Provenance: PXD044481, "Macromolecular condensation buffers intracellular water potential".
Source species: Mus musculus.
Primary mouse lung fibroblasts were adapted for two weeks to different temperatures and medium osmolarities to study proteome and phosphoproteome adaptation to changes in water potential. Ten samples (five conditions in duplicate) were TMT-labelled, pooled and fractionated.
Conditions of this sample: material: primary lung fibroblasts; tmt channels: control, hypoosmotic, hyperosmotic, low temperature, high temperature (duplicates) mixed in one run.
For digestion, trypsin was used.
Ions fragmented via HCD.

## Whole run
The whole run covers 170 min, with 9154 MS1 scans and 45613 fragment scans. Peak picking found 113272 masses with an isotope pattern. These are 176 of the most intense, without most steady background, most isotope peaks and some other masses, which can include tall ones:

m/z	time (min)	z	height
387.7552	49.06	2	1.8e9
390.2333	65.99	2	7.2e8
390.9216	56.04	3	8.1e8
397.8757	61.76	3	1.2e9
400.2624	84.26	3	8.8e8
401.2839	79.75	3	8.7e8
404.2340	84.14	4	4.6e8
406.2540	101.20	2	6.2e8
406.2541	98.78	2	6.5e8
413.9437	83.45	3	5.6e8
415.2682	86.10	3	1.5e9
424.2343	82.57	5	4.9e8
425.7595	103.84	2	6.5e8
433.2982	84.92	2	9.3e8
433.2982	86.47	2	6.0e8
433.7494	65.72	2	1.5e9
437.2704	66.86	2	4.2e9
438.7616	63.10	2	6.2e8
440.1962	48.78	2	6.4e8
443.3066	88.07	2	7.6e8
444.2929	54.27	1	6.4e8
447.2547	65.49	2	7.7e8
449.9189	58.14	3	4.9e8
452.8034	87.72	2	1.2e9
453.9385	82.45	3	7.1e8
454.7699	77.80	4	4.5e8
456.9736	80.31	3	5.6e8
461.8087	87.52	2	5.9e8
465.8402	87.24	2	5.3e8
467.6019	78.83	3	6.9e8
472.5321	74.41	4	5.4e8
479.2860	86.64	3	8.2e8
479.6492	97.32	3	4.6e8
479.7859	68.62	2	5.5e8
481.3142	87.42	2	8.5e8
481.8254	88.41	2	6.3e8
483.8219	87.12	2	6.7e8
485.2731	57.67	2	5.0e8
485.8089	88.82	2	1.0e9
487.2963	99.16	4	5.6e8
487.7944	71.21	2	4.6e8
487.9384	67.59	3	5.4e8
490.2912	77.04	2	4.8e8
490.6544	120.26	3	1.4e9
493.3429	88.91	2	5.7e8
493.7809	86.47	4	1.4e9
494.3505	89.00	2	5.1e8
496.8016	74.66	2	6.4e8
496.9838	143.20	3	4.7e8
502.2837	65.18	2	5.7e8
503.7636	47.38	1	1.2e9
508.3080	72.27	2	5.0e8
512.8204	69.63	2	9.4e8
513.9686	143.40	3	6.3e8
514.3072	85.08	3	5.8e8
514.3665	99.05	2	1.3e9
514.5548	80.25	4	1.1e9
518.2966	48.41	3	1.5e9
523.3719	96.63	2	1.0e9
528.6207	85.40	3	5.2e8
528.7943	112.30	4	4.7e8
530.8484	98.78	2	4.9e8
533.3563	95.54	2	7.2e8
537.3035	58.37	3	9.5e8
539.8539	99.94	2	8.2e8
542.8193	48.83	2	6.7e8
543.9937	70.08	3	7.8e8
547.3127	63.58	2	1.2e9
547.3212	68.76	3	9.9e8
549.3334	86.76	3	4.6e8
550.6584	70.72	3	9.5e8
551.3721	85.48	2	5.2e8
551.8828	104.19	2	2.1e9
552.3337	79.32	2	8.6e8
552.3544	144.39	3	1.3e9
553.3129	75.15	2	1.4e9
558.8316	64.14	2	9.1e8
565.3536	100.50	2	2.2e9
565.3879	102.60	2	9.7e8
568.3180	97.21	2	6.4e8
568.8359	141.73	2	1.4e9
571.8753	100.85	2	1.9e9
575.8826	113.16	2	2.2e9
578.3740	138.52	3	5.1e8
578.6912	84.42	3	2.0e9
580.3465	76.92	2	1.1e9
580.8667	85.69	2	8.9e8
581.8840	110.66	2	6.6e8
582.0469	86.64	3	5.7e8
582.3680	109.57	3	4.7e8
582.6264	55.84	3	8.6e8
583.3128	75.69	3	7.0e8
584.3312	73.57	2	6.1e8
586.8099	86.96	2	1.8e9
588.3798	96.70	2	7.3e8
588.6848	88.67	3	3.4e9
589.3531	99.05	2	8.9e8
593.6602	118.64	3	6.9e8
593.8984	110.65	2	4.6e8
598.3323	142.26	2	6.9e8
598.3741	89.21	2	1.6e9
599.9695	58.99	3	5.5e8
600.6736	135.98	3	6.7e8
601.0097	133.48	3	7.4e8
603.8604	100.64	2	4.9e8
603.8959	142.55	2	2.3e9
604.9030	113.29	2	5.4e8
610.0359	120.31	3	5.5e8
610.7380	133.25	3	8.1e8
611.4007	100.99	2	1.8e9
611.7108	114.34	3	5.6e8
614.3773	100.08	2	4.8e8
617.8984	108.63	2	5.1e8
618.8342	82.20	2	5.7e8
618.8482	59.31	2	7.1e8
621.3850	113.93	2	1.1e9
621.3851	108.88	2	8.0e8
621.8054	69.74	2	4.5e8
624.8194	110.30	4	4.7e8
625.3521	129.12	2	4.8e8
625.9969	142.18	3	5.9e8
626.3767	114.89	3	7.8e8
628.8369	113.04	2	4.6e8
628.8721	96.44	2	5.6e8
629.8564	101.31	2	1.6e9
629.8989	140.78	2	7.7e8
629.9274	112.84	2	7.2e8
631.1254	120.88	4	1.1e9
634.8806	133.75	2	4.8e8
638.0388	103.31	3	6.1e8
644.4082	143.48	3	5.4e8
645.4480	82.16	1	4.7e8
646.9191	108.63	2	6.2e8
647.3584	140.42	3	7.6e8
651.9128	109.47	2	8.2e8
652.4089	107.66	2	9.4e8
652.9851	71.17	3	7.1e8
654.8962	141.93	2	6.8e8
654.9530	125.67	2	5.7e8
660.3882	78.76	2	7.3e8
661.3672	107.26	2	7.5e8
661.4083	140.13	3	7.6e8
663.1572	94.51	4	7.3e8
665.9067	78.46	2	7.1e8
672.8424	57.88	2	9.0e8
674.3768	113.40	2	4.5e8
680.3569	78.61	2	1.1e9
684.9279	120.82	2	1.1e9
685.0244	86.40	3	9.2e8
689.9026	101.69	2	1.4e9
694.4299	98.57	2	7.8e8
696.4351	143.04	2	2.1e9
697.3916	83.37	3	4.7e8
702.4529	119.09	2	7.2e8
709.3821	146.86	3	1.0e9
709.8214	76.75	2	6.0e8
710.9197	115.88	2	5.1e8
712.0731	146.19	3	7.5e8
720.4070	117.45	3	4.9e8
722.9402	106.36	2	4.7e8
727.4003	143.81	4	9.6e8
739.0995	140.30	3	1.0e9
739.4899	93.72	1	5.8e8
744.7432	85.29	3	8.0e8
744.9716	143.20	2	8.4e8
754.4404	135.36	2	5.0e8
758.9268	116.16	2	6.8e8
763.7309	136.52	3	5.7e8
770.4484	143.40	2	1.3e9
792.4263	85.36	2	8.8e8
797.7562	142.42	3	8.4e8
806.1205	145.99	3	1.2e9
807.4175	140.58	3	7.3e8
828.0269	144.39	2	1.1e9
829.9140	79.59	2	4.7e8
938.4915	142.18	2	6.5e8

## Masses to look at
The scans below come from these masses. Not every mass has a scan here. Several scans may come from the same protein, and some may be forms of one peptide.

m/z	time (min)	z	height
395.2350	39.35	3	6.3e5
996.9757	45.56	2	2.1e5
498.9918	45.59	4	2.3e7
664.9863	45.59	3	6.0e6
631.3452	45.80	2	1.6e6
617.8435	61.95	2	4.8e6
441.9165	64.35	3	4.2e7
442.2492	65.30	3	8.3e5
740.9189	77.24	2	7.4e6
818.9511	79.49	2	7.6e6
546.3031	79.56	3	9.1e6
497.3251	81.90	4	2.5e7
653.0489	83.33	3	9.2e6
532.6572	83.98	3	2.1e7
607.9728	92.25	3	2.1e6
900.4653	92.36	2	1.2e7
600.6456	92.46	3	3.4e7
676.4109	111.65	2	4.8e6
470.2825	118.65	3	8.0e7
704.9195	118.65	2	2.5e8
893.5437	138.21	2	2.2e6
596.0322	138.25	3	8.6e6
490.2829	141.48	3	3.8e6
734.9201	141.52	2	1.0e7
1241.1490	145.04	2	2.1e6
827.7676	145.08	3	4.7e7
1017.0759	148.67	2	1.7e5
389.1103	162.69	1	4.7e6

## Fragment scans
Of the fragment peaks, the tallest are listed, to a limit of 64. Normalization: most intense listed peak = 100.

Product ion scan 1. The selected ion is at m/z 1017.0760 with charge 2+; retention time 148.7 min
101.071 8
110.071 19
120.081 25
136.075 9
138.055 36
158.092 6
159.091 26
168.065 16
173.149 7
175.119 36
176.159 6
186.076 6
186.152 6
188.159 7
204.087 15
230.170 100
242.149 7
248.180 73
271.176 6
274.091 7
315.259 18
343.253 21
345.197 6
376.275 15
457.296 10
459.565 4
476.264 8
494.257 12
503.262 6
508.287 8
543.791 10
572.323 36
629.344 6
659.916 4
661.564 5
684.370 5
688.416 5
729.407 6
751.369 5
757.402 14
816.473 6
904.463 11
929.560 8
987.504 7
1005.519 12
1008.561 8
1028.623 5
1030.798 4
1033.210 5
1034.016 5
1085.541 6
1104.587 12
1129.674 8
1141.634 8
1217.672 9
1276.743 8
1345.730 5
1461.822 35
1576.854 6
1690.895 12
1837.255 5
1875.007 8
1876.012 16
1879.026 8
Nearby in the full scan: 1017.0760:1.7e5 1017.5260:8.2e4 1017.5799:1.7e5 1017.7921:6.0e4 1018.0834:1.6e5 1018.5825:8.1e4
Best candidate: [TMT6plex]-LNDGQFTVIQLVGMLR
How sure: very high
Protein: Ephrin type-B receptor 3 (Ephb3, P54754) (or a close relative)
Identified fragments:
Imm-Q: 101.071
Imm-F: 120.081
y1-NH3: 158.092
y1: 175.119
tag ion: 230.170
int. IQ: 242.149
y2-NH3: 271.176
a1: 315.259
b1: 343.253
b2: 457.296
y4: 476.264
b3: 572.323
b4: 629.344
y6: 688.416
a5: 729.407
b5: 757.402
y7: 816.473
b6: 904.463
y8: 929.560
b7-H2O: 987.504
b7: 1005.519
precursor-NH3++: 1008.561
y9: 1028.623
b8: 1104.587
y10: 1129.674
b9: 1217.672
y11: 1276.743
b10: 1345.730
y13: 1461.822
y14: 1576.854
y15: 1690.895

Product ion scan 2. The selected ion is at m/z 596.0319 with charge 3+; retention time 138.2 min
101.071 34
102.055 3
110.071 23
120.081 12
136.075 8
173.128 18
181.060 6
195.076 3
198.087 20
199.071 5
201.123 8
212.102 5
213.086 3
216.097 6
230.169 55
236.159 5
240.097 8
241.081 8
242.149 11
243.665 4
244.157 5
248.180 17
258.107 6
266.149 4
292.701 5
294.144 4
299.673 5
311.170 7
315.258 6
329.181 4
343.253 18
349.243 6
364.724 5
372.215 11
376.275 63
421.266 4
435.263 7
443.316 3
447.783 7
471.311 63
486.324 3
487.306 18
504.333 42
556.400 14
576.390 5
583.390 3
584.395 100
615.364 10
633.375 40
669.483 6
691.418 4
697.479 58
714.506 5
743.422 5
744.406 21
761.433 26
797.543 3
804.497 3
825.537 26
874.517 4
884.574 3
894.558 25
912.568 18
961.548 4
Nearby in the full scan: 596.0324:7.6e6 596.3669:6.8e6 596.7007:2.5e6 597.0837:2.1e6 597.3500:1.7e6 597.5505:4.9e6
Best candidate: [TMT6plex]-LQLLQSLQEQK[TMT6plex]
How sure: very high
Protein: Thyroid hormone receptor interactor 11 (Trip11, B2RY51)
Identified fragments:
Imm-Q: 101.071
Imm-E: 102.055
int. SL-CO: 173.128
int. QS-H2O: 198.087
int. SL: 201.123
int. QS: 216.097
tag ion: 230.169
int. QE-H2O: 240.097
int. QL: 242.149
y2-NH3++: 244.157
int. QE: 258.107
int. LQS-H2O: 311.170
a1: 315.258
int. LQS: 329.181
b1: 343.253
y4-H2O++: 372.215
y1: 376.275
a2: 443.316
b2: 471.311
y2-H2O: 486.324
y2-NH3: 487.306
y2: 504.333
a3: 556.400
b3: 584.395
y3-H2O: 615.364
y3: 633.375
a4: 669.483
b4: 697.479
y4-H2O: 743.422
y4-NH3: 744.406
y4: 761.433
a5: 797.543
b5: 825.537
y5: 874.517
a6: 884.574
b6-H2O: 894.558
b6: 912.568
y6: 961.548

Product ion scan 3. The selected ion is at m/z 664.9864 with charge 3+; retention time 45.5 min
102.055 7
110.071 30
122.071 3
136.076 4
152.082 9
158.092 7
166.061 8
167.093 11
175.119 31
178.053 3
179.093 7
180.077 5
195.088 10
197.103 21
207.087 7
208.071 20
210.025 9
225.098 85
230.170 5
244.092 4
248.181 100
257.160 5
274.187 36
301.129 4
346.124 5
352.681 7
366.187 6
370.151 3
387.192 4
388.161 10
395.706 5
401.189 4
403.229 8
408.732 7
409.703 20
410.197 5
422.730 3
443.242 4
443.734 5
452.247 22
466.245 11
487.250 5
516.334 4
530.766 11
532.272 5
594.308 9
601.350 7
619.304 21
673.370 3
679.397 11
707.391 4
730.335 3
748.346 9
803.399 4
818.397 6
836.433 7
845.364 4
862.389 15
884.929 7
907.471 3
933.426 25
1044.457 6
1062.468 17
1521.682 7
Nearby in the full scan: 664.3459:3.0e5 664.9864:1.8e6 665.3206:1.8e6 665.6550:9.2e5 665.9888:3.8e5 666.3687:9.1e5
Best candidate: [TMT6plex]-SHYSNIEANESEEVR
How sure: very high
Protein: Calpain small subunit 1 (Capns1, O88456)
Identified fragments:
Imm-E: 102.055
Imm-H: 110.071
Imm-Y: 136.076
y1-NH3: 158.092
y1: 175.119
tag ion: 230.170
y2-NH3: 257.160
y2: 274.187
int. ESE: 346.124
b4++: 352.681
int. HYS-H2O: 370.151
int. HYS: 388.161
b5-NH3++: 401.189
y3: 403.229
b5++: 409.703
b6++: 466.245
b7++: 530.766
y4: 532.272
y5: 619.304
y6-H2O: 730.335
y6: 748.346
b5: 818.397
y7-NH3: 845.364
y7: 862.389
y8: 933.426
y9-H2O: 1044.457
y9: 1062.468
y13-H2O: 1521.682

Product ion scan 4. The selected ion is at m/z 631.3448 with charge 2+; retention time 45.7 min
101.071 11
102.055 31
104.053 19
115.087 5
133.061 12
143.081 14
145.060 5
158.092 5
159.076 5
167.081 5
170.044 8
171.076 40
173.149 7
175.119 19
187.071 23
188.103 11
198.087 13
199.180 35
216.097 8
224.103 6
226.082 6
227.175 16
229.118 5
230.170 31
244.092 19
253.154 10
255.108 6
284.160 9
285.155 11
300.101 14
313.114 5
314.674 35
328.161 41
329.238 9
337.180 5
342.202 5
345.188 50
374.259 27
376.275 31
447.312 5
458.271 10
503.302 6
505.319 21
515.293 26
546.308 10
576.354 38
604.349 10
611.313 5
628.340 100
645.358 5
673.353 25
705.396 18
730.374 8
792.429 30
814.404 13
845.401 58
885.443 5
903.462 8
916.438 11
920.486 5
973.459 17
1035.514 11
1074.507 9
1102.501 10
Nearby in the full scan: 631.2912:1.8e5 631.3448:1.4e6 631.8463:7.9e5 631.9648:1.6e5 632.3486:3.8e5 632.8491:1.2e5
Best candidate: ILDQSEAEK[TMT6plex]
How sure: very high
Protein: Major vault protein (Mvp, Q9EQK5)
Identified fragments:
Imm-Q: 101.071
Imm-E: 102.055
a2: 199.180
b2: 227.175
tag ion: 230.170
b3: 342.202
y1: 376.275
y2: 505.319
y3: 576.354
y4: 705.396
y5: 792.429
y6-NH3: 903.462
y6: 920.486
y7: 1035.514

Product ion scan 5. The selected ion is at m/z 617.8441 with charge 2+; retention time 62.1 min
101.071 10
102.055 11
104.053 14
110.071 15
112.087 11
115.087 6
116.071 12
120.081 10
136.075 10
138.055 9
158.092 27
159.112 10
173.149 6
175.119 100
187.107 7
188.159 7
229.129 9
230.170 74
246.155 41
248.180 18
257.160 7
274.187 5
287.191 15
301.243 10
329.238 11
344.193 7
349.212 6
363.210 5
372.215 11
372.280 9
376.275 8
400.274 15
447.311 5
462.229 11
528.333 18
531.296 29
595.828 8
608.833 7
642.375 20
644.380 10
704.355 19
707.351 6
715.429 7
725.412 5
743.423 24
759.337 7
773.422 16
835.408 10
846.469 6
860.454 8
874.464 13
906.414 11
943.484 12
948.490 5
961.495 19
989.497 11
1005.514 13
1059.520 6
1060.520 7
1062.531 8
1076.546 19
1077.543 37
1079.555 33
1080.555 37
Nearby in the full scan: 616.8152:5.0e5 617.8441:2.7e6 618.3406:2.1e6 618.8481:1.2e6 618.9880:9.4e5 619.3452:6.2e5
Best candidate: [TMT6plex]-GLQNTMSVR
How sure: very high
Protein: WD repeat domain 36 (Wdr36, Q3TAQ9)
Identified fragments:
Imm-Q: 101.071
Imm-M: 104.053
Imm-R-NH3: 112.087
y1-NH3: 158.092
y1: 175.119
tag ion: 230.170
y2-NH3: 257.160
y2: 274.187
b1: 287.191
y3-NH3: 344.193
a2: 372.280
b2: 400.274
b3: 528.333
precursor-H2O++: 608.833
b4: 642.375
y6: 707.351
a5: 715.429
b5-H2O: 725.412
b5: 743.423
y7: 835.408
a6: 846.469
b6: 874.464
b7-H2O: 943.484
y8: 948.490
b7: 961.495

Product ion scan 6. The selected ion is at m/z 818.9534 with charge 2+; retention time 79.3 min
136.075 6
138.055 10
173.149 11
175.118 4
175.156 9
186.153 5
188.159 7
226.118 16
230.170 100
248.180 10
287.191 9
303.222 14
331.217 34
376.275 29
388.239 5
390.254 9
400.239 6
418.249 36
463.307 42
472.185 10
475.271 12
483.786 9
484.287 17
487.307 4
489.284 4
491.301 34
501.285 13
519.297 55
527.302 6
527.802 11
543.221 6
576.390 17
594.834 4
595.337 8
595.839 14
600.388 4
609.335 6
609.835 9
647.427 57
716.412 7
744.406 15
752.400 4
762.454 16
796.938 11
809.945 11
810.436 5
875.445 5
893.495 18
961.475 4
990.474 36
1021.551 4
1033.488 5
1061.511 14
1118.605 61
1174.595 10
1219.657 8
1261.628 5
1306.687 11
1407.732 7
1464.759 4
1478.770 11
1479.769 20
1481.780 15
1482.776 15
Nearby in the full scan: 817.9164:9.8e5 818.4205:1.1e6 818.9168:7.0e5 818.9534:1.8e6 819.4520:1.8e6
Best candidate: [TMT6plex]-TSTPQMDALSK[TMT6plex]
How sure: very high
Protein: Tyrosine-protein phosphatase non-receptor type 13 (Ptpn13, Q64512)
Identified fragments:
int. PQ: 226.118
tag ion: 230.170
a1: 303.222
b1: 331.217
y1: 376.275
a2: 390.254
b2-H2O: 400.239
b2: 418.249
y2: 463.307
int. PQMD: 472.185
a3: 491.301
b3-H2O: 501.285
b3: 519.297
int. PQMDA: 543.221
y3: 576.390
y4: 647.427
a5: 716.412
b5: 744.406
y5: 762.454
precursor-H2O++: 809.945
precursor-NH3++: 810.436
b6: 875.445
y6: 893.495
b7: 990.474
y7: 1021.551
b8: 1061.511
y8: 1118.605
b9: 1174.595
y9: 1219.657
b10: 1261.628
y10: 1306.687

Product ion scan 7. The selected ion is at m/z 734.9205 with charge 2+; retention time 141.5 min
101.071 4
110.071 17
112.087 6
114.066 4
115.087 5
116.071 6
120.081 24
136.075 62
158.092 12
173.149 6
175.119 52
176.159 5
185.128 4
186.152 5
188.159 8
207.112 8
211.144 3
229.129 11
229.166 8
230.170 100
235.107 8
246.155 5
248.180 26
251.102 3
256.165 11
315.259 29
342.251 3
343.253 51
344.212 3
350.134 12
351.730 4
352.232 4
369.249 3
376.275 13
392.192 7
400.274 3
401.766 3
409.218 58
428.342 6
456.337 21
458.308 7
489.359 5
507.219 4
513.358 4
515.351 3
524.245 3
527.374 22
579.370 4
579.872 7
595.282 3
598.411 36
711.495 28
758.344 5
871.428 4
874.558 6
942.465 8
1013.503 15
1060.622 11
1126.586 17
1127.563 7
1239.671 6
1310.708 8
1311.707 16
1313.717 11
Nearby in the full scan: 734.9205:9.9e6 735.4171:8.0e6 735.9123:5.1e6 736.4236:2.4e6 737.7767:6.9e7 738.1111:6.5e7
Best candidate: [TMT6plex]-LIAAIYADYAR
How sure: very high
Protein: WD repeat-containing protein 11 (Wdr11, Q8K1X1)
Identified fragments:
Imm-R-NH3: 112.087
Imm-Y: 136.075
y1-NH3: 158.092
y1: 175.119
int. IA: 185.128
int. YA-CO: 207.112
y2-NH3: 229.129
tag ion: 230.170
int. YA: 235.107
y2: 246.155
int. IAA: 256.165
a1: 315.259
b1: 343.253
int. YAD: 350.134
int. IAAI: 369.249
y3-NH3: 392.192
y3: 409.218
a2: 428.342
b2: 456.337
y4-NH3: 507.219
y4: 524.245
b3: 527.374
y5: 595.282
b4: 598.411
b5: 711.495
y6: 758.344
y7: 871.428
b6: 874.558
y8: 942.465
y9: 1013.503
b8: 1060.622
y10: 1126.586

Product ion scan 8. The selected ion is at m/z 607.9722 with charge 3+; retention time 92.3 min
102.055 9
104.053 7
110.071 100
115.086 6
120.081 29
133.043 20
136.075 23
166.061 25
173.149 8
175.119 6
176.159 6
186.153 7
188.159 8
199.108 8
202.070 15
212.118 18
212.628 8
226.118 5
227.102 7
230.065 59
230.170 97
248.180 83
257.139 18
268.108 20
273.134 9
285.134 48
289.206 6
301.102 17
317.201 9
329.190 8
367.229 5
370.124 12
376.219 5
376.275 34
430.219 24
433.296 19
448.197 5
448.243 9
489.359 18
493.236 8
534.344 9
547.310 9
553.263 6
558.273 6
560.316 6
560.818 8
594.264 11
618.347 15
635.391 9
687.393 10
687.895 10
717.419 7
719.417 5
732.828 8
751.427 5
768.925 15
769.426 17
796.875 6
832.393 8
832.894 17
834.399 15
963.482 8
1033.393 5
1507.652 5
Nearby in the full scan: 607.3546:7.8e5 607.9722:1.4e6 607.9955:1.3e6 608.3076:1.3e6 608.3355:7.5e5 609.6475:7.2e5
Best candidate: [TMT6plex]-SMVAVMDSDTTGK[TMT6plex] and a sodium ion in place of a proton (+21.982 Da), position not fixed by the fragments
How sure: high
Protein: Calpain small subunit 1 (Capns1, O88456)
Identified fragments:
Imm-M: 104.053
tag ion: 230.170
a1: 289.206
b1: 317.201
y1: 376.275
y6++: 430.219
y2: 433.296
b2: 448.243
y3: 534.344
b3: 547.310
b4: 618.347
y4: 635.391
b5: 717.419
b7: 963.482

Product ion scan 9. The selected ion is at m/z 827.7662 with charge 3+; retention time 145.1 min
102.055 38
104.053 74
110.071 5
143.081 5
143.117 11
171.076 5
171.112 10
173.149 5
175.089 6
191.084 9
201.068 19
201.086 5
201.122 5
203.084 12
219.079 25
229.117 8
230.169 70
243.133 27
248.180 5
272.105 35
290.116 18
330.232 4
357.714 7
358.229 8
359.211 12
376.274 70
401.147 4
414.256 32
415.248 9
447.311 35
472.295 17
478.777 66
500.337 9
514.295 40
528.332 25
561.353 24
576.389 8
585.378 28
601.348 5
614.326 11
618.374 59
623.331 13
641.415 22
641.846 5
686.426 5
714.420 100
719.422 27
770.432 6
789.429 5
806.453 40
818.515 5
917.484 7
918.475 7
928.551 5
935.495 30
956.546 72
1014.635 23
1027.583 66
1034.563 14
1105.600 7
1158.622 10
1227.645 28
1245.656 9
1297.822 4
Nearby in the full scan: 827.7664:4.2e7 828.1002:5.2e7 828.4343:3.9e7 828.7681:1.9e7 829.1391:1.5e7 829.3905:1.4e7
Best candidate: [TMT6plex]-ELLELEAMSMAVESTGNAK[TMT6plex]
How sure: very high
Protein: Major vault protein (Mvp, Q9EQK5)
Identified fragments:
Imm-E: 102.055
Imm-M: 104.053
int. AV-CO: 143.117
int. AV: 171.112
int. AM-CO: 175.089
int. MS-CO: 191.084
int. MS-H2O: 201.068
int. EA: 201.086
int. VE-CO: 201.122
int. AM: 203.084
int. MS: 219.079
int. VE: 229.117
tag ion: 230.169
int. LE: 243.133
int. AMS-H2O: 272.105
int. AMS: 290.116
b1: 359.211
y1: 376.274
y2: 447.311
b2: 472.295
y3: 561.353
b3: 585.378
y4-NH3: 601.348
y4: 618.374
a4: 686.426
b4: 714.420
y5: 719.422
y6-NH3: 789.429
y6: 806.453
y7-H2O: 917.484
y7-NH3: 918.475
a6: 928.551
y7: 935.495
b6: 956.546
b7: 1027.583
y8: 1034.563
y9: 1105.600
b8: 1158.622
b9-H2O: 1227.645
b9: 1245.656
Probable second peptide in the scan: [TMT6plex]-QGLLPVLESLK[TMT6plex] [z=2] - b2 415.248, b3 528.332, y3 576.389, b4 641.415, y5 818.515, y7 1014.635, y10 1297.822

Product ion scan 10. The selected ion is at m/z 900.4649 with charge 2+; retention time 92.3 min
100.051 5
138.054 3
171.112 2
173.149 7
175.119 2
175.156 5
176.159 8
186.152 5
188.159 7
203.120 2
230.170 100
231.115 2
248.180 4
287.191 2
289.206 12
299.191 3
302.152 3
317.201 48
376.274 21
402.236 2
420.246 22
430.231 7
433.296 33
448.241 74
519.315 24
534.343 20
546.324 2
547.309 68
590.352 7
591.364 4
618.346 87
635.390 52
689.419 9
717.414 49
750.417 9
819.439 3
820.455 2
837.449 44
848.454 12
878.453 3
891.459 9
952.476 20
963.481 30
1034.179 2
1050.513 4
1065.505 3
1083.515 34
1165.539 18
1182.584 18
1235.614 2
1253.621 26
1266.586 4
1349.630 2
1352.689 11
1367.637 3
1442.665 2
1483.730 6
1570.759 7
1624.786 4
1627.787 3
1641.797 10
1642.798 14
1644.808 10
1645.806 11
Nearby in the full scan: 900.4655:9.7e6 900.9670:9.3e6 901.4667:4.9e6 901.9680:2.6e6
Relative to scan 8, this peptide measures about 21.98 Da lighter. Shared peaks include that scan's b3, b4, b5, b7, y1, y2, y3 and y4.
Best candidate: [TMT6plex]-SMVAVMDSDTTGK[TMT6plex]
How sure: very high
Protein: Calpain small subunit 1 (Capns1, O88456)
Identified fragments:
int. VA: 171.112
int. MV-CO: 203.120
tag ion: 230.170
int. MV: 231.115
a1: 289.206
int. MVA: 302.152
b1: 317.201
y1: 376.274
a2: 420.246
b2-H2O: 430.231
y2: 433.296
b2: 448.241
a3: 519.315
y3: 534.343
b3: 547.309
a4: 590.352
b4: 618.346
y4: 635.390
a5: 689.419
b5: 717.414
y5: 750.417
y6-H2O: 819.439
a6: 820.455
y6: 837.449
b6: 848.454
precursor-H2O++: 891.459
y7: 952.476
b7: 963.481
b8: 1050.513
y8-H2O: 1065.505
y8: 1083.515
b9: 1165.539
y9: 1182.584
y10-H2O: 1235.614
y10: 1253.621
b10: 1266.586
b11-H2O: 1349.630
y11: 1352.689
b11: 1367.637
y12: 1483.730

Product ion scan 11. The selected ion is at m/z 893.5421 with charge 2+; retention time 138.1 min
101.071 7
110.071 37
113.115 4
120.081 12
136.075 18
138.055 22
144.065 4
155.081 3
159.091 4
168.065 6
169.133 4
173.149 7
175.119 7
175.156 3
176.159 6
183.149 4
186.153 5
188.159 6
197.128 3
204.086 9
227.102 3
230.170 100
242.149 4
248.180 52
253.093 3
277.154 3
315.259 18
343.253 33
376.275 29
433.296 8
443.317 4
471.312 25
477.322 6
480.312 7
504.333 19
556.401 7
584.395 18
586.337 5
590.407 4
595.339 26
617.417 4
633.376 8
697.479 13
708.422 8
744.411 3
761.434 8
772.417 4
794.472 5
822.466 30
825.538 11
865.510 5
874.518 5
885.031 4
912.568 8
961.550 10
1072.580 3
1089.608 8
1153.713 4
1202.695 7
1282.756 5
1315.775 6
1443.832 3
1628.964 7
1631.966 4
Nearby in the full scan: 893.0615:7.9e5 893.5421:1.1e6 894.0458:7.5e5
Same neutral mass as scan 2, in a different charge state and at about the same time. The peaks in common include scan 2's b5, b6, y1, y2, y3, y4, y5 and y6.
Best candidate: [TMT6plex]-LQLLQSLQEQK[TMT6plex]
How sure: very high
Protein: Thyroid hormone receptor interactor 11 (Trip11, B2RY51)
Identified fragments:
Imm-Q: 101.071
tag ion: 230.170
a1: 315.259
b1: 343.253
y1: 376.275
a2: 443.317
b2: 471.312
y2: 504.333
a3: 556.401
b3: 584.395
y3: 633.376
b4: 697.479
y4-NH3: 744.411
y4: 761.434
b5: 825.538
y5: 874.518
precursor-NH3++: 885.031
b6: 912.568
y6: 961.550
y7-NH3: 1072.580
y7: 1089.608
b8: 1153.713
y8: 1202.695
b9: 1282.756
y9: 1315.775
y10: 1443.832

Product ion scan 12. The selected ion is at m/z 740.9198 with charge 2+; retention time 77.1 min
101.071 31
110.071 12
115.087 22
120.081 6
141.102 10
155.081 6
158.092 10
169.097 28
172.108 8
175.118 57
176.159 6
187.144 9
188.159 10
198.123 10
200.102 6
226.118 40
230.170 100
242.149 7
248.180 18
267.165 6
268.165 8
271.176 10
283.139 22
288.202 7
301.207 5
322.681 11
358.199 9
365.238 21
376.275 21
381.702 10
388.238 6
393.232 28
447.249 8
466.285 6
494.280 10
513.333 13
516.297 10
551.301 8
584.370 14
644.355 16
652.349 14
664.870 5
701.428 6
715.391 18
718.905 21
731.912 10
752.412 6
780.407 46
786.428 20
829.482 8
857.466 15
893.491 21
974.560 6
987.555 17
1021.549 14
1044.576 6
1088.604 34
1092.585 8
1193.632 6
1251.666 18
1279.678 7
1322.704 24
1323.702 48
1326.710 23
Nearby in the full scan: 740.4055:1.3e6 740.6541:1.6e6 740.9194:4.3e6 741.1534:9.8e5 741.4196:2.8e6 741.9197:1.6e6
Best candidate: [TMT6plex]-YTGTQLQATIR
How sure: very high
Protein: Tyrosine-protein phosphatase non-receptor type 13 (Ptpn13, Q64512)
Identified fragments:
Imm-Q: 101.071
y1-NH3: 158.092
y1: 175.118
tag ion: 230.170
y2-NH3: 271.176
y2: 288.202
a1: 365.238
b1: 393.232
a2: 466.285
b2: 494.280
b3: 551.301
b4: 652.349
y6: 701.428
precursor-H2O++: 731.912
a5: 752.412
b5: 780.407
y7: 829.482
b6: 893.491
y9: 987.555
b7: 1021.549
y10: 1088.604
b8: 1092.585
b9: 1193.632

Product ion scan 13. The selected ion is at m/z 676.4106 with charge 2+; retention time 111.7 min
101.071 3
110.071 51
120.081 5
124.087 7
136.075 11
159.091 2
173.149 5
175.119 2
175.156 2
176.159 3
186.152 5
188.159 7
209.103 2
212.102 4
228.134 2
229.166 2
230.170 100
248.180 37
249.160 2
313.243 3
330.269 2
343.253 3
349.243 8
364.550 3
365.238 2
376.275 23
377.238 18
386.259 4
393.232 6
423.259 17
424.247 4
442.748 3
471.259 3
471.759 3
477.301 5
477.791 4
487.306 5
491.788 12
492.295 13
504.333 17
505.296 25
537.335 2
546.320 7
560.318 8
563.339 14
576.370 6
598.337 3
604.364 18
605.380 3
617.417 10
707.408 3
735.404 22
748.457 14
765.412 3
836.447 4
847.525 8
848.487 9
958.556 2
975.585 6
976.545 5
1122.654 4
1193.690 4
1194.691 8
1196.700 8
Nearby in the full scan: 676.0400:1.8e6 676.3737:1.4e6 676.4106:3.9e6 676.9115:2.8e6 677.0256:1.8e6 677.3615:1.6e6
Best candidate: [TMT6plex]-FQVMIQK[TMT6plex]
How sure: very high
Protein: Trafficking protein particle complex subunit 6B (Trappc6b, Q9D289)
Identified fragments:
Imm-Q: 101.071
Imm-F: 120.081
tag ion: 230.170
a1: 349.243
y1: 376.275
b1: 377.238
a2: 477.301
y2-NH3: 487.306
y2: 504.333
b2: 505.296
a3: 576.370
b3: 604.364
y3: 617.417
a4: 707.408
b4: 735.404
y4: 748.457
y5: 847.525
b5: 848.487
y6: 975.585
b6: 976.545

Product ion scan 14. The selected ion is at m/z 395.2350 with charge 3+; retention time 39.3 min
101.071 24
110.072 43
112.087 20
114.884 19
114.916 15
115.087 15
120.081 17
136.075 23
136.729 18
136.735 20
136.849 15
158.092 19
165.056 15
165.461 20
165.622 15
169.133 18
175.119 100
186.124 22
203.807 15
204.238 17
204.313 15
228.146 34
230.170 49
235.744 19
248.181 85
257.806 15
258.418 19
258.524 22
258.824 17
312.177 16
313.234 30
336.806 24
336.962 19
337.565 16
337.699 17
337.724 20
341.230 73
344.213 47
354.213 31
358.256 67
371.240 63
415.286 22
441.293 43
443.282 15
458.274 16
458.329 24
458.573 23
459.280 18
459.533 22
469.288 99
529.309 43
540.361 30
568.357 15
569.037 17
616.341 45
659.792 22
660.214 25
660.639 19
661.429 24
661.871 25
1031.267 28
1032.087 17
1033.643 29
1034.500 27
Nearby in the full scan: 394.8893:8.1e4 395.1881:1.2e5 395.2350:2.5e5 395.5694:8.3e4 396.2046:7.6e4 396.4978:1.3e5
Best candidate: unidentified

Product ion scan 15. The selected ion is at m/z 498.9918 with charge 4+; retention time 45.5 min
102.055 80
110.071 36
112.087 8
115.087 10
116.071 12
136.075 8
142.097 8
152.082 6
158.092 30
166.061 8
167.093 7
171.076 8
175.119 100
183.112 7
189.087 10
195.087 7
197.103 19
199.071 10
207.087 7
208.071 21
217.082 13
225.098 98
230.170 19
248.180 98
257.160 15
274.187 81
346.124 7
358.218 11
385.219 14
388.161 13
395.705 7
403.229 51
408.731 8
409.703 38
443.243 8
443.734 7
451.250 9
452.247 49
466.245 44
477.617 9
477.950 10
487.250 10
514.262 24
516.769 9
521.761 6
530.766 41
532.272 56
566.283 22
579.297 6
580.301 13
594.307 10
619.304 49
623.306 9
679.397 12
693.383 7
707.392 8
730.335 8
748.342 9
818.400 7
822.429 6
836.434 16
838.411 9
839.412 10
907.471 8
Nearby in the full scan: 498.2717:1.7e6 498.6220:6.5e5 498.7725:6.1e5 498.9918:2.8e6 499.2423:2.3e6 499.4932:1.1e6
The same neutral mass as scan 3, at another charge and at about the same time. The peaks in common include scan 3's b6++, b7++, y1, y2, y3, y4, y5 and y6.
Best candidate: [TMT6plex]-SHYSNIEANESEEVR
How sure: very high
Protein: Calpain small subunit 1 (Capns1, O88456)
Identified fragments:
Imm-E: 102.055
Imm-H: 110.071
Imm-R-NH3: 112.087
Imm-Y: 136.075
y1-NH3: 158.092
y1: 175.119
int. ES-CO: 189.087
int. ES-H2O: 199.071
int. ES: 217.082
tag ion: 230.170
y2-NH3: 257.160
y2: 274.187
int. ESE: 346.124
y3-H2O: 385.219
int. HYS: 388.161
y3: 403.229
b5++: 409.703
b6++: 466.245
y4-H2O: 514.262
b7-H2O++: 521.761
b7++: 530.766
y4: 532.272
b8++: 566.283
y5: 619.304
b9++: 623.306
y6-H2O: 730.335
y6: 748.342
b5: 818.400

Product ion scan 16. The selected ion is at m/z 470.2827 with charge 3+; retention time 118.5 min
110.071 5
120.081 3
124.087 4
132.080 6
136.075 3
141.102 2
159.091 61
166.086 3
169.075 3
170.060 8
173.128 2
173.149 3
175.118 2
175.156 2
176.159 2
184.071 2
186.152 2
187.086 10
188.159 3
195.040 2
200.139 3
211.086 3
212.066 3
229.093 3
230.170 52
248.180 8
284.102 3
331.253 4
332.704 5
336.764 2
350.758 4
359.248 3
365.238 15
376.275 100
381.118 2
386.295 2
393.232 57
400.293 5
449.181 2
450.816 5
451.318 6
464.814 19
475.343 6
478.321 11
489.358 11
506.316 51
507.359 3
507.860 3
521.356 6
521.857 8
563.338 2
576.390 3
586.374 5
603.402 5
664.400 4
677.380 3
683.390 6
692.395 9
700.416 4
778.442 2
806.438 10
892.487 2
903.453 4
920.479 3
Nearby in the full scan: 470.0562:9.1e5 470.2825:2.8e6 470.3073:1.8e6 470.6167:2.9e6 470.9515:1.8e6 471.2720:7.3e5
Best candidate: [TMT6plex]-YLWNNIK[TMT6plex]
How sure: very high
Protein: Calpain small subunit 1 (Capns1, O88456) (or a close relative)
Identified fragments:
Imm-Y: 136.075
Imm-W: 159.091
int. NN: 229.093
tag ion: 230.170
y1-NH3: 359.248
a1: 365.238
y1: 376.275
b1: 393.232
a2: 478.321
y2: 489.358
b2: 506.316
y3-NH3: 586.374
y3: 603.402
a3: 664.400
b3: 692.395
y4-NH3: 700.416
a4: 778.442
b4: 806.438
a5: 892.487
b5-NH3: 903.453
b5: 920.479

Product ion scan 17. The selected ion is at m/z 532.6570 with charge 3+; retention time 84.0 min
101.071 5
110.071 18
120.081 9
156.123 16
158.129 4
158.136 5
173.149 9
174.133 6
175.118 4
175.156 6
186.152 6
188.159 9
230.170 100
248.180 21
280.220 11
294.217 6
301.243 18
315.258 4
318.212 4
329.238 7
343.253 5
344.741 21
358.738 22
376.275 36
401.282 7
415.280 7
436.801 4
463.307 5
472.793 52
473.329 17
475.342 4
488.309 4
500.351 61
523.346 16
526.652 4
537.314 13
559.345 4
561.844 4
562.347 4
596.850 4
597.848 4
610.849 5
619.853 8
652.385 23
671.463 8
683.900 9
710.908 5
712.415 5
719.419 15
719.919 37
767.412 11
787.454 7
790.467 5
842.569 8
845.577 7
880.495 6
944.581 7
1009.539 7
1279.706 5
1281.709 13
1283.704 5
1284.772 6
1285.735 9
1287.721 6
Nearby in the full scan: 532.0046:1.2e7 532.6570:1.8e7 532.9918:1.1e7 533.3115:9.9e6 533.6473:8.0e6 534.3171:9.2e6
Best candidate: [TMT6plex]-K[TMT6plex]ELDEFK[TMT6plex]
How sure: very high
Protein: Thyroid hormone receptor interactor 11 (Trip11, B2RY51)
Identified fragments:
Imm-F: 120.081
tag ion: 230.170
b1++: 294.217
b2++: 358.738
y1: 376.275
b3++: 415.280
b4++: 472.793
y2: 523.346
precursor-H2O+++: 526.652
b5++: 537.314
b6++: 610.849
y3: 652.385
y4: 767.412
y5: 880.495
b4: 944.581
y6: 1009.539

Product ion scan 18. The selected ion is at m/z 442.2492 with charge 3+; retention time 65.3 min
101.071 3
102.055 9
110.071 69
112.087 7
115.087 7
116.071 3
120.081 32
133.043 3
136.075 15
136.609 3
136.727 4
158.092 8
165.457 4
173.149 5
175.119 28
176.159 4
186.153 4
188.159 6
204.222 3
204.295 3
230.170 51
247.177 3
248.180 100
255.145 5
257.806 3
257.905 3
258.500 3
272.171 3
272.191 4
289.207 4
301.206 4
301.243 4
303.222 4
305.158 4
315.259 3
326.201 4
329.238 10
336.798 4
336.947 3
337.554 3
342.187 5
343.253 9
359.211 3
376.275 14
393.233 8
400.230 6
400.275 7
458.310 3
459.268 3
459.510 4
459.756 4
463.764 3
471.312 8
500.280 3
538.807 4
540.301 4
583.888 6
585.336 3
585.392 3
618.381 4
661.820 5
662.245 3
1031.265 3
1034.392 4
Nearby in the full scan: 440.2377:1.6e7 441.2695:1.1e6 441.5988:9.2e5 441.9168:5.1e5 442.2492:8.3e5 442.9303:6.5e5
Best candidate: [TMT6plex]-VAAFPHEAPR with an M+1 precursor
How sure: high
Protein: Tyrosine-protein phosphatase non-receptor type 13 (Ptpn13, Q64512)
Identified fragments:
Imm-E: 102.055
Imm-H: 110.071
Imm-R-NH3: 112.087
Imm-F: 120.081
y1-NH3: 158.092
y1: 175.119
tag ion: 230.170
y2-NH3: 255.145
y2: 272.171
a1: 301.243
y5++: 305.158
b1: 329.238
b2: 400.275
b3: 471.312
b4: 618.381

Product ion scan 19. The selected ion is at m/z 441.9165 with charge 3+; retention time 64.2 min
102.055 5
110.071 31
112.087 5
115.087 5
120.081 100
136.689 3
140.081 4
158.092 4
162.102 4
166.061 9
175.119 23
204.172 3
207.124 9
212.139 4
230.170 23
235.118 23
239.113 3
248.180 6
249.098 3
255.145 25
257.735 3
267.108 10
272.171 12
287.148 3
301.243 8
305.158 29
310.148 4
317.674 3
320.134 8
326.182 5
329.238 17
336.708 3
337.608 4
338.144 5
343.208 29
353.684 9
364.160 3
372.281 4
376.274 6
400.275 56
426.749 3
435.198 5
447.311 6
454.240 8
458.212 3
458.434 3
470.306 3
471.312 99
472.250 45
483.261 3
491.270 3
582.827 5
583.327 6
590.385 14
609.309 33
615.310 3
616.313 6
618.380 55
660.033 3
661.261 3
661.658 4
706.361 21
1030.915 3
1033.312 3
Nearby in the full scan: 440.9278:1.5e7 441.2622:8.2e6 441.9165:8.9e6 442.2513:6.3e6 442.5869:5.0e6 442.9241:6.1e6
Best candidate: [TMT6plex]-VAAFPHEAPR
How sure: very high
Protein: Tyrosine-protein phosphatase non-receptor type 13 (Ptpn13, Q64512)
Identified fragments:
Imm-E: 102.055
Imm-H: 110.071
Imm-R-NH3: 112.087
Imm-F: 120.081
y1-NH3: 158.092
y1: 175.119
int. PH-CO: 207.124
tag ion: 230.170
int. PH: 235.118
int. HE-CO: 239.113
int. HE-H2O: 249.098
y2-NH3: 255.145
int. HE: 267.108
y2: 272.171
a1: 301.243
y5++: 305.158
int. HEA-H2O: 320.134
y3-NH3: 326.182
b1: 329.238
int. HEA: 338.144
y3: 343.208
y6++: 353.684
int. PHE: 364.160
a2: 372.281
b2: 400.275
b6++: 426.749
int. PHEA: 435.198
y4-H2O: 454.240
b3: 471.312
y4: 472.250
b7++: 491.270
a4: 590.385
y5: 609.309
b4: 618.380
y6: 706.361

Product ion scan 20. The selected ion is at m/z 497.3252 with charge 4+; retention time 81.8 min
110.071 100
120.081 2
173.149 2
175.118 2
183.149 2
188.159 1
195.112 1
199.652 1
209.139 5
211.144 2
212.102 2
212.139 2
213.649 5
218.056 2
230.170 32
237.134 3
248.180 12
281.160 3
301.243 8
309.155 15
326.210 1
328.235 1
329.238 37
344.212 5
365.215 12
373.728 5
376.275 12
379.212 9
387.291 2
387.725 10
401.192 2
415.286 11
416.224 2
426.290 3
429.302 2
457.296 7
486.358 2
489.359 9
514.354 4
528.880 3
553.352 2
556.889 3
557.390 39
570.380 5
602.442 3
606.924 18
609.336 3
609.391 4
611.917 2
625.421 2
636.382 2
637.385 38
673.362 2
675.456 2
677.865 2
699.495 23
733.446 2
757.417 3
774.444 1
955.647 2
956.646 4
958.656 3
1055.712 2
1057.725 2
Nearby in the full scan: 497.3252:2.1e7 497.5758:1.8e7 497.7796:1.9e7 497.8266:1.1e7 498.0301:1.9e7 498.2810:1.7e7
Best candidate: [TMT6plex]-VPPNHVGK[TMT6plex]PLLK[TMT6plex]
How sure: very high
Protein: Protein FAM98A (Fam98a, Q3TJZ6)
Identified fragments:
Imm-H: 110.071
int. PL-CO: 183.149
int. PP: 195.112
int. HV-CO: 209.139
int. PL: 211.144
int. PN: 212.102
tag ion: 230.170
int. HV: 237.134
a1: 301.243
int. PPN: 309.155
b1: 329.238
y1: 376.275
b5-NH3++: 379.212
int. GK[TMT6plex]-CO: 387.291
b5++: 387.725
int. GK[TMT6plex]: 415.286
b2: 426.290
y2: 489.359
int. VGK[TMT6plex]: 514.354
y5++: 528.880
y11+++: 553.352
y6++: 557.390
y3: 602.442
y7++: 606.924
a4: 609.391
int. GK[TMT6plex]PL: 625.421
b4: 637.385
y8++: 675.456
y4: 699.495
b5-NH3: 757.417
b5: 774.444

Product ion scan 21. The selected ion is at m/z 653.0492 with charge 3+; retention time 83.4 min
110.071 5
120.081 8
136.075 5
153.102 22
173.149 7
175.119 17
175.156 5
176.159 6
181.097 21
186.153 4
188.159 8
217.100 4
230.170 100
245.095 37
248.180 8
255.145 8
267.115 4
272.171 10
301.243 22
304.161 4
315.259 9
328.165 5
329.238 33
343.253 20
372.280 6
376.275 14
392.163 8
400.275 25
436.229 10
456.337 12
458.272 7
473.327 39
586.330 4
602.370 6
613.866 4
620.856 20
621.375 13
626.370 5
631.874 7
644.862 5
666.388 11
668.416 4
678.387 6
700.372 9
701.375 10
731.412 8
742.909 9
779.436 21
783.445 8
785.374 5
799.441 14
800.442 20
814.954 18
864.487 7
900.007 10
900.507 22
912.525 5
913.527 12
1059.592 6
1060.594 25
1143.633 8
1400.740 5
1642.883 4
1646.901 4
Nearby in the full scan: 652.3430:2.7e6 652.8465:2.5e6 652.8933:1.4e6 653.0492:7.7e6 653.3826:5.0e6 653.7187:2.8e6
Best candidate: [TMT6plex]-VAPEGWK[TMT6plex]EEPK[TMT6plex]
How sure: very high
Protein: Tyrosine-protein phosphatase non-receptor type 13 (Ptpn13, Q64512)
Identified fragments:
tag ion: 230.170
a1: 301.243
b1: 329.238
a2: 372.280
y1: 376.275
b2: 400.275
y2: 473.327
y3: 602.370
b7++: 613.866
b4: 626.370
y7++: 666.388
b8++: 678.387
y4: 731.412
b9++: 742.909
y9++: 779.436
y10++: 814.954

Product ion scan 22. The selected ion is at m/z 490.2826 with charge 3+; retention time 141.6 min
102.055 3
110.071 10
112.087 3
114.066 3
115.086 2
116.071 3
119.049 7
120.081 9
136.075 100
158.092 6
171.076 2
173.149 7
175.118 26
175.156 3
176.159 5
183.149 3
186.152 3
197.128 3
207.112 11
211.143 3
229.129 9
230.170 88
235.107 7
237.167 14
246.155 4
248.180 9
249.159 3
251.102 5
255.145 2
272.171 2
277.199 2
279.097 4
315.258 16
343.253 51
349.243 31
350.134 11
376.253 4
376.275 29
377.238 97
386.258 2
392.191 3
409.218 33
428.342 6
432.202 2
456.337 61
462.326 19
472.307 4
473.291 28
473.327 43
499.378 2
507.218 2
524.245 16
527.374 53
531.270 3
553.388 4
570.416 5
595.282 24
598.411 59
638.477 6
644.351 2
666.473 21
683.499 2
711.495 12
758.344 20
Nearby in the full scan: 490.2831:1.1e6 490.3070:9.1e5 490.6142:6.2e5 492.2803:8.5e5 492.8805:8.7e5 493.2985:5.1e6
The same neutral mass as scan 7, at another charge and at about the same time. Shared peaks include that scan's b4, b5, y1, y2, y3, y4, y5 and y6.
Best candidate: [TMT6plex]-LIAAIYADYAR
How sure: very high
Protein: WD repeat-containing protein 11 (Wdr11, Q8K1X1)
Identified fragments:
Imm-R-NH3: 112.087
Imm-Y: 136.075
y1-NH3: 158.092
y1: 175.118
int. YA-CO: 207.112
y2-NH3: 229.129
tag ion: 230.170
int. YA: 235.107
y2: 246.155
int. DY-CO: 251.102
int. DY: 279.097
a1: 315.258
b1: 343.253
int. YAD: 350.134
y3-NH3: 392.191
y3: 409.218
a2: 428.342
b2: 456.337
a3: 499.378
y4-NH3: 507.218
y4: 524.245
b3: 527.374
a4: 570.416
y5: 595.282
b4: 598.411
a5: 683.499
b5: 711.495
y6: 758.344

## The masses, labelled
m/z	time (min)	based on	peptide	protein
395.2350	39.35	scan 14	no label	-
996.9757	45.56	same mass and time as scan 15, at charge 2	[TMT6plex]-SHYSNIEANESEEVR	Capns1
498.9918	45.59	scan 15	[TMT6plex]-SHYSNIEANESEEVR	Capns1
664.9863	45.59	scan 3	[TMT6plex]-SHYSNIEANESEEVR	Capns1
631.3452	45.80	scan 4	ILDQSEAEK[TMT6plex]	Mvp
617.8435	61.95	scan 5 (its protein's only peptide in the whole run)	[TMT6plex]-GLQNTMSVR	Wdr36 (rests on one peptide)
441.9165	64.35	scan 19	[TMT6plex]-VAAFPHEAPR	Ptpn13
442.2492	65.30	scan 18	[TMT6plex]-VAAFPHEAPR with an M+1 precursor	Ptpn13
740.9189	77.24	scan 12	[TMT6plex]-YTGTQLQATIR	Ptpn13
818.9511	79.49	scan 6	[TMT6plex]-TSTPQMDALSK[TMT6plex]	Ptpn13
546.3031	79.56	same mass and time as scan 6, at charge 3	[TMT6plex]-TSTPQMDALSK[TMT6plex]	Ptpn13
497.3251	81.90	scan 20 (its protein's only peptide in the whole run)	[TMT6plex]-VPPNHVGK[TMT6plex]PLLK[TMT6plex]	Fam98a (rests on one peptide)
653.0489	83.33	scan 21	[TMT6plex]-VAPEGWK[TMT6plex]EEPK[TMT6plex]	Ptpn13
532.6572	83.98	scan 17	[TMT6plex]-K[TMT6plex]ELDEFK[TMT6plex]	Trip11
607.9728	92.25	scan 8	[TMT6plex]-SMVAVMDSDTTGK[TMT6plex] and a sodium ion in place of a proton (+21.982 Da), position not fixed by the fragments	Capns1
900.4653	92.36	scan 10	[TMT6plex]-SMVAVMDSDTTGK[TMT6plex]	Capns1
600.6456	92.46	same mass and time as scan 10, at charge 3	[TMT6plex]-SMVAVMDSDTTGK[TMT6plex]	Capns1
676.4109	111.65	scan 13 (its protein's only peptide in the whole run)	[TMT6plex]-FQVMIQK[TMT6plex]	Trappc6b (rests on one peptide)
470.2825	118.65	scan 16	[TMT6plex]-YLWNNIK[TMT6plex]	Capns1 (or a close relative)
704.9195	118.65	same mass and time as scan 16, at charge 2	[TMT6plex]-YLWNNIK[TMT6plex]	Capns1 (or a close relative)
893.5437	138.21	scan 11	[TMT6plex]-LQLLQSLQEQK[TMT6plex]	Trip11
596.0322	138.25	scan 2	[TMT6plex]-LQLLQSLQEQK[TMT6plex]	Trip11
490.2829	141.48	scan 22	[TMT6plex]-LIAAIYADYAR	Wdr11
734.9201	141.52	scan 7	[TMT6plex]-LIAAIYADYAR	Wdr11
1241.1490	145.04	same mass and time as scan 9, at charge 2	[TMT6plex]-ELLELEAMSMAVESTGNAK[TMT6plex]	Mvp
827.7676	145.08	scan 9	[TMT6plex]-ELLELEAMSMAVESTGNAK[TMT6plex]	Mvp
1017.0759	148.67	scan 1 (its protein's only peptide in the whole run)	[TMT6plex]-LNDGQFTVIQLVGMLR	Ephb3 (or a close relative) (rests on one peptide)
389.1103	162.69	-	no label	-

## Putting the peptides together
- Scans 2, 11 and 17: 2 peptides of Thyroid hormone receptor interactor 11 (Trip11, B2RY51). These scans cover residues 924-941 of its 1976 residues.
- Scans 3, 8, 10, 15 and 16: 3 peptides of Calpain small subunit 1 (Capns1, O88456). These scans cover residues 85-99, 146-158 and 166-172 of its 268 residues. 1 of the peptides could also come from a close relative.
- Scans 4 and 9: 2 peptides of Major vault protein (Mvp, Q9EQK5). These scans cover residues 693-701 and 705-723 of its 861 residues.
- Scans 6, 12, 18, 19 and 21: 4 peptides of Tyrosine-protein phosphatase non-receptor type 13 (Ptpn13, Q64512). These scans cover residues 281-291, 628-638, 1667-1676 and 2159-2169 of its 2453 residues.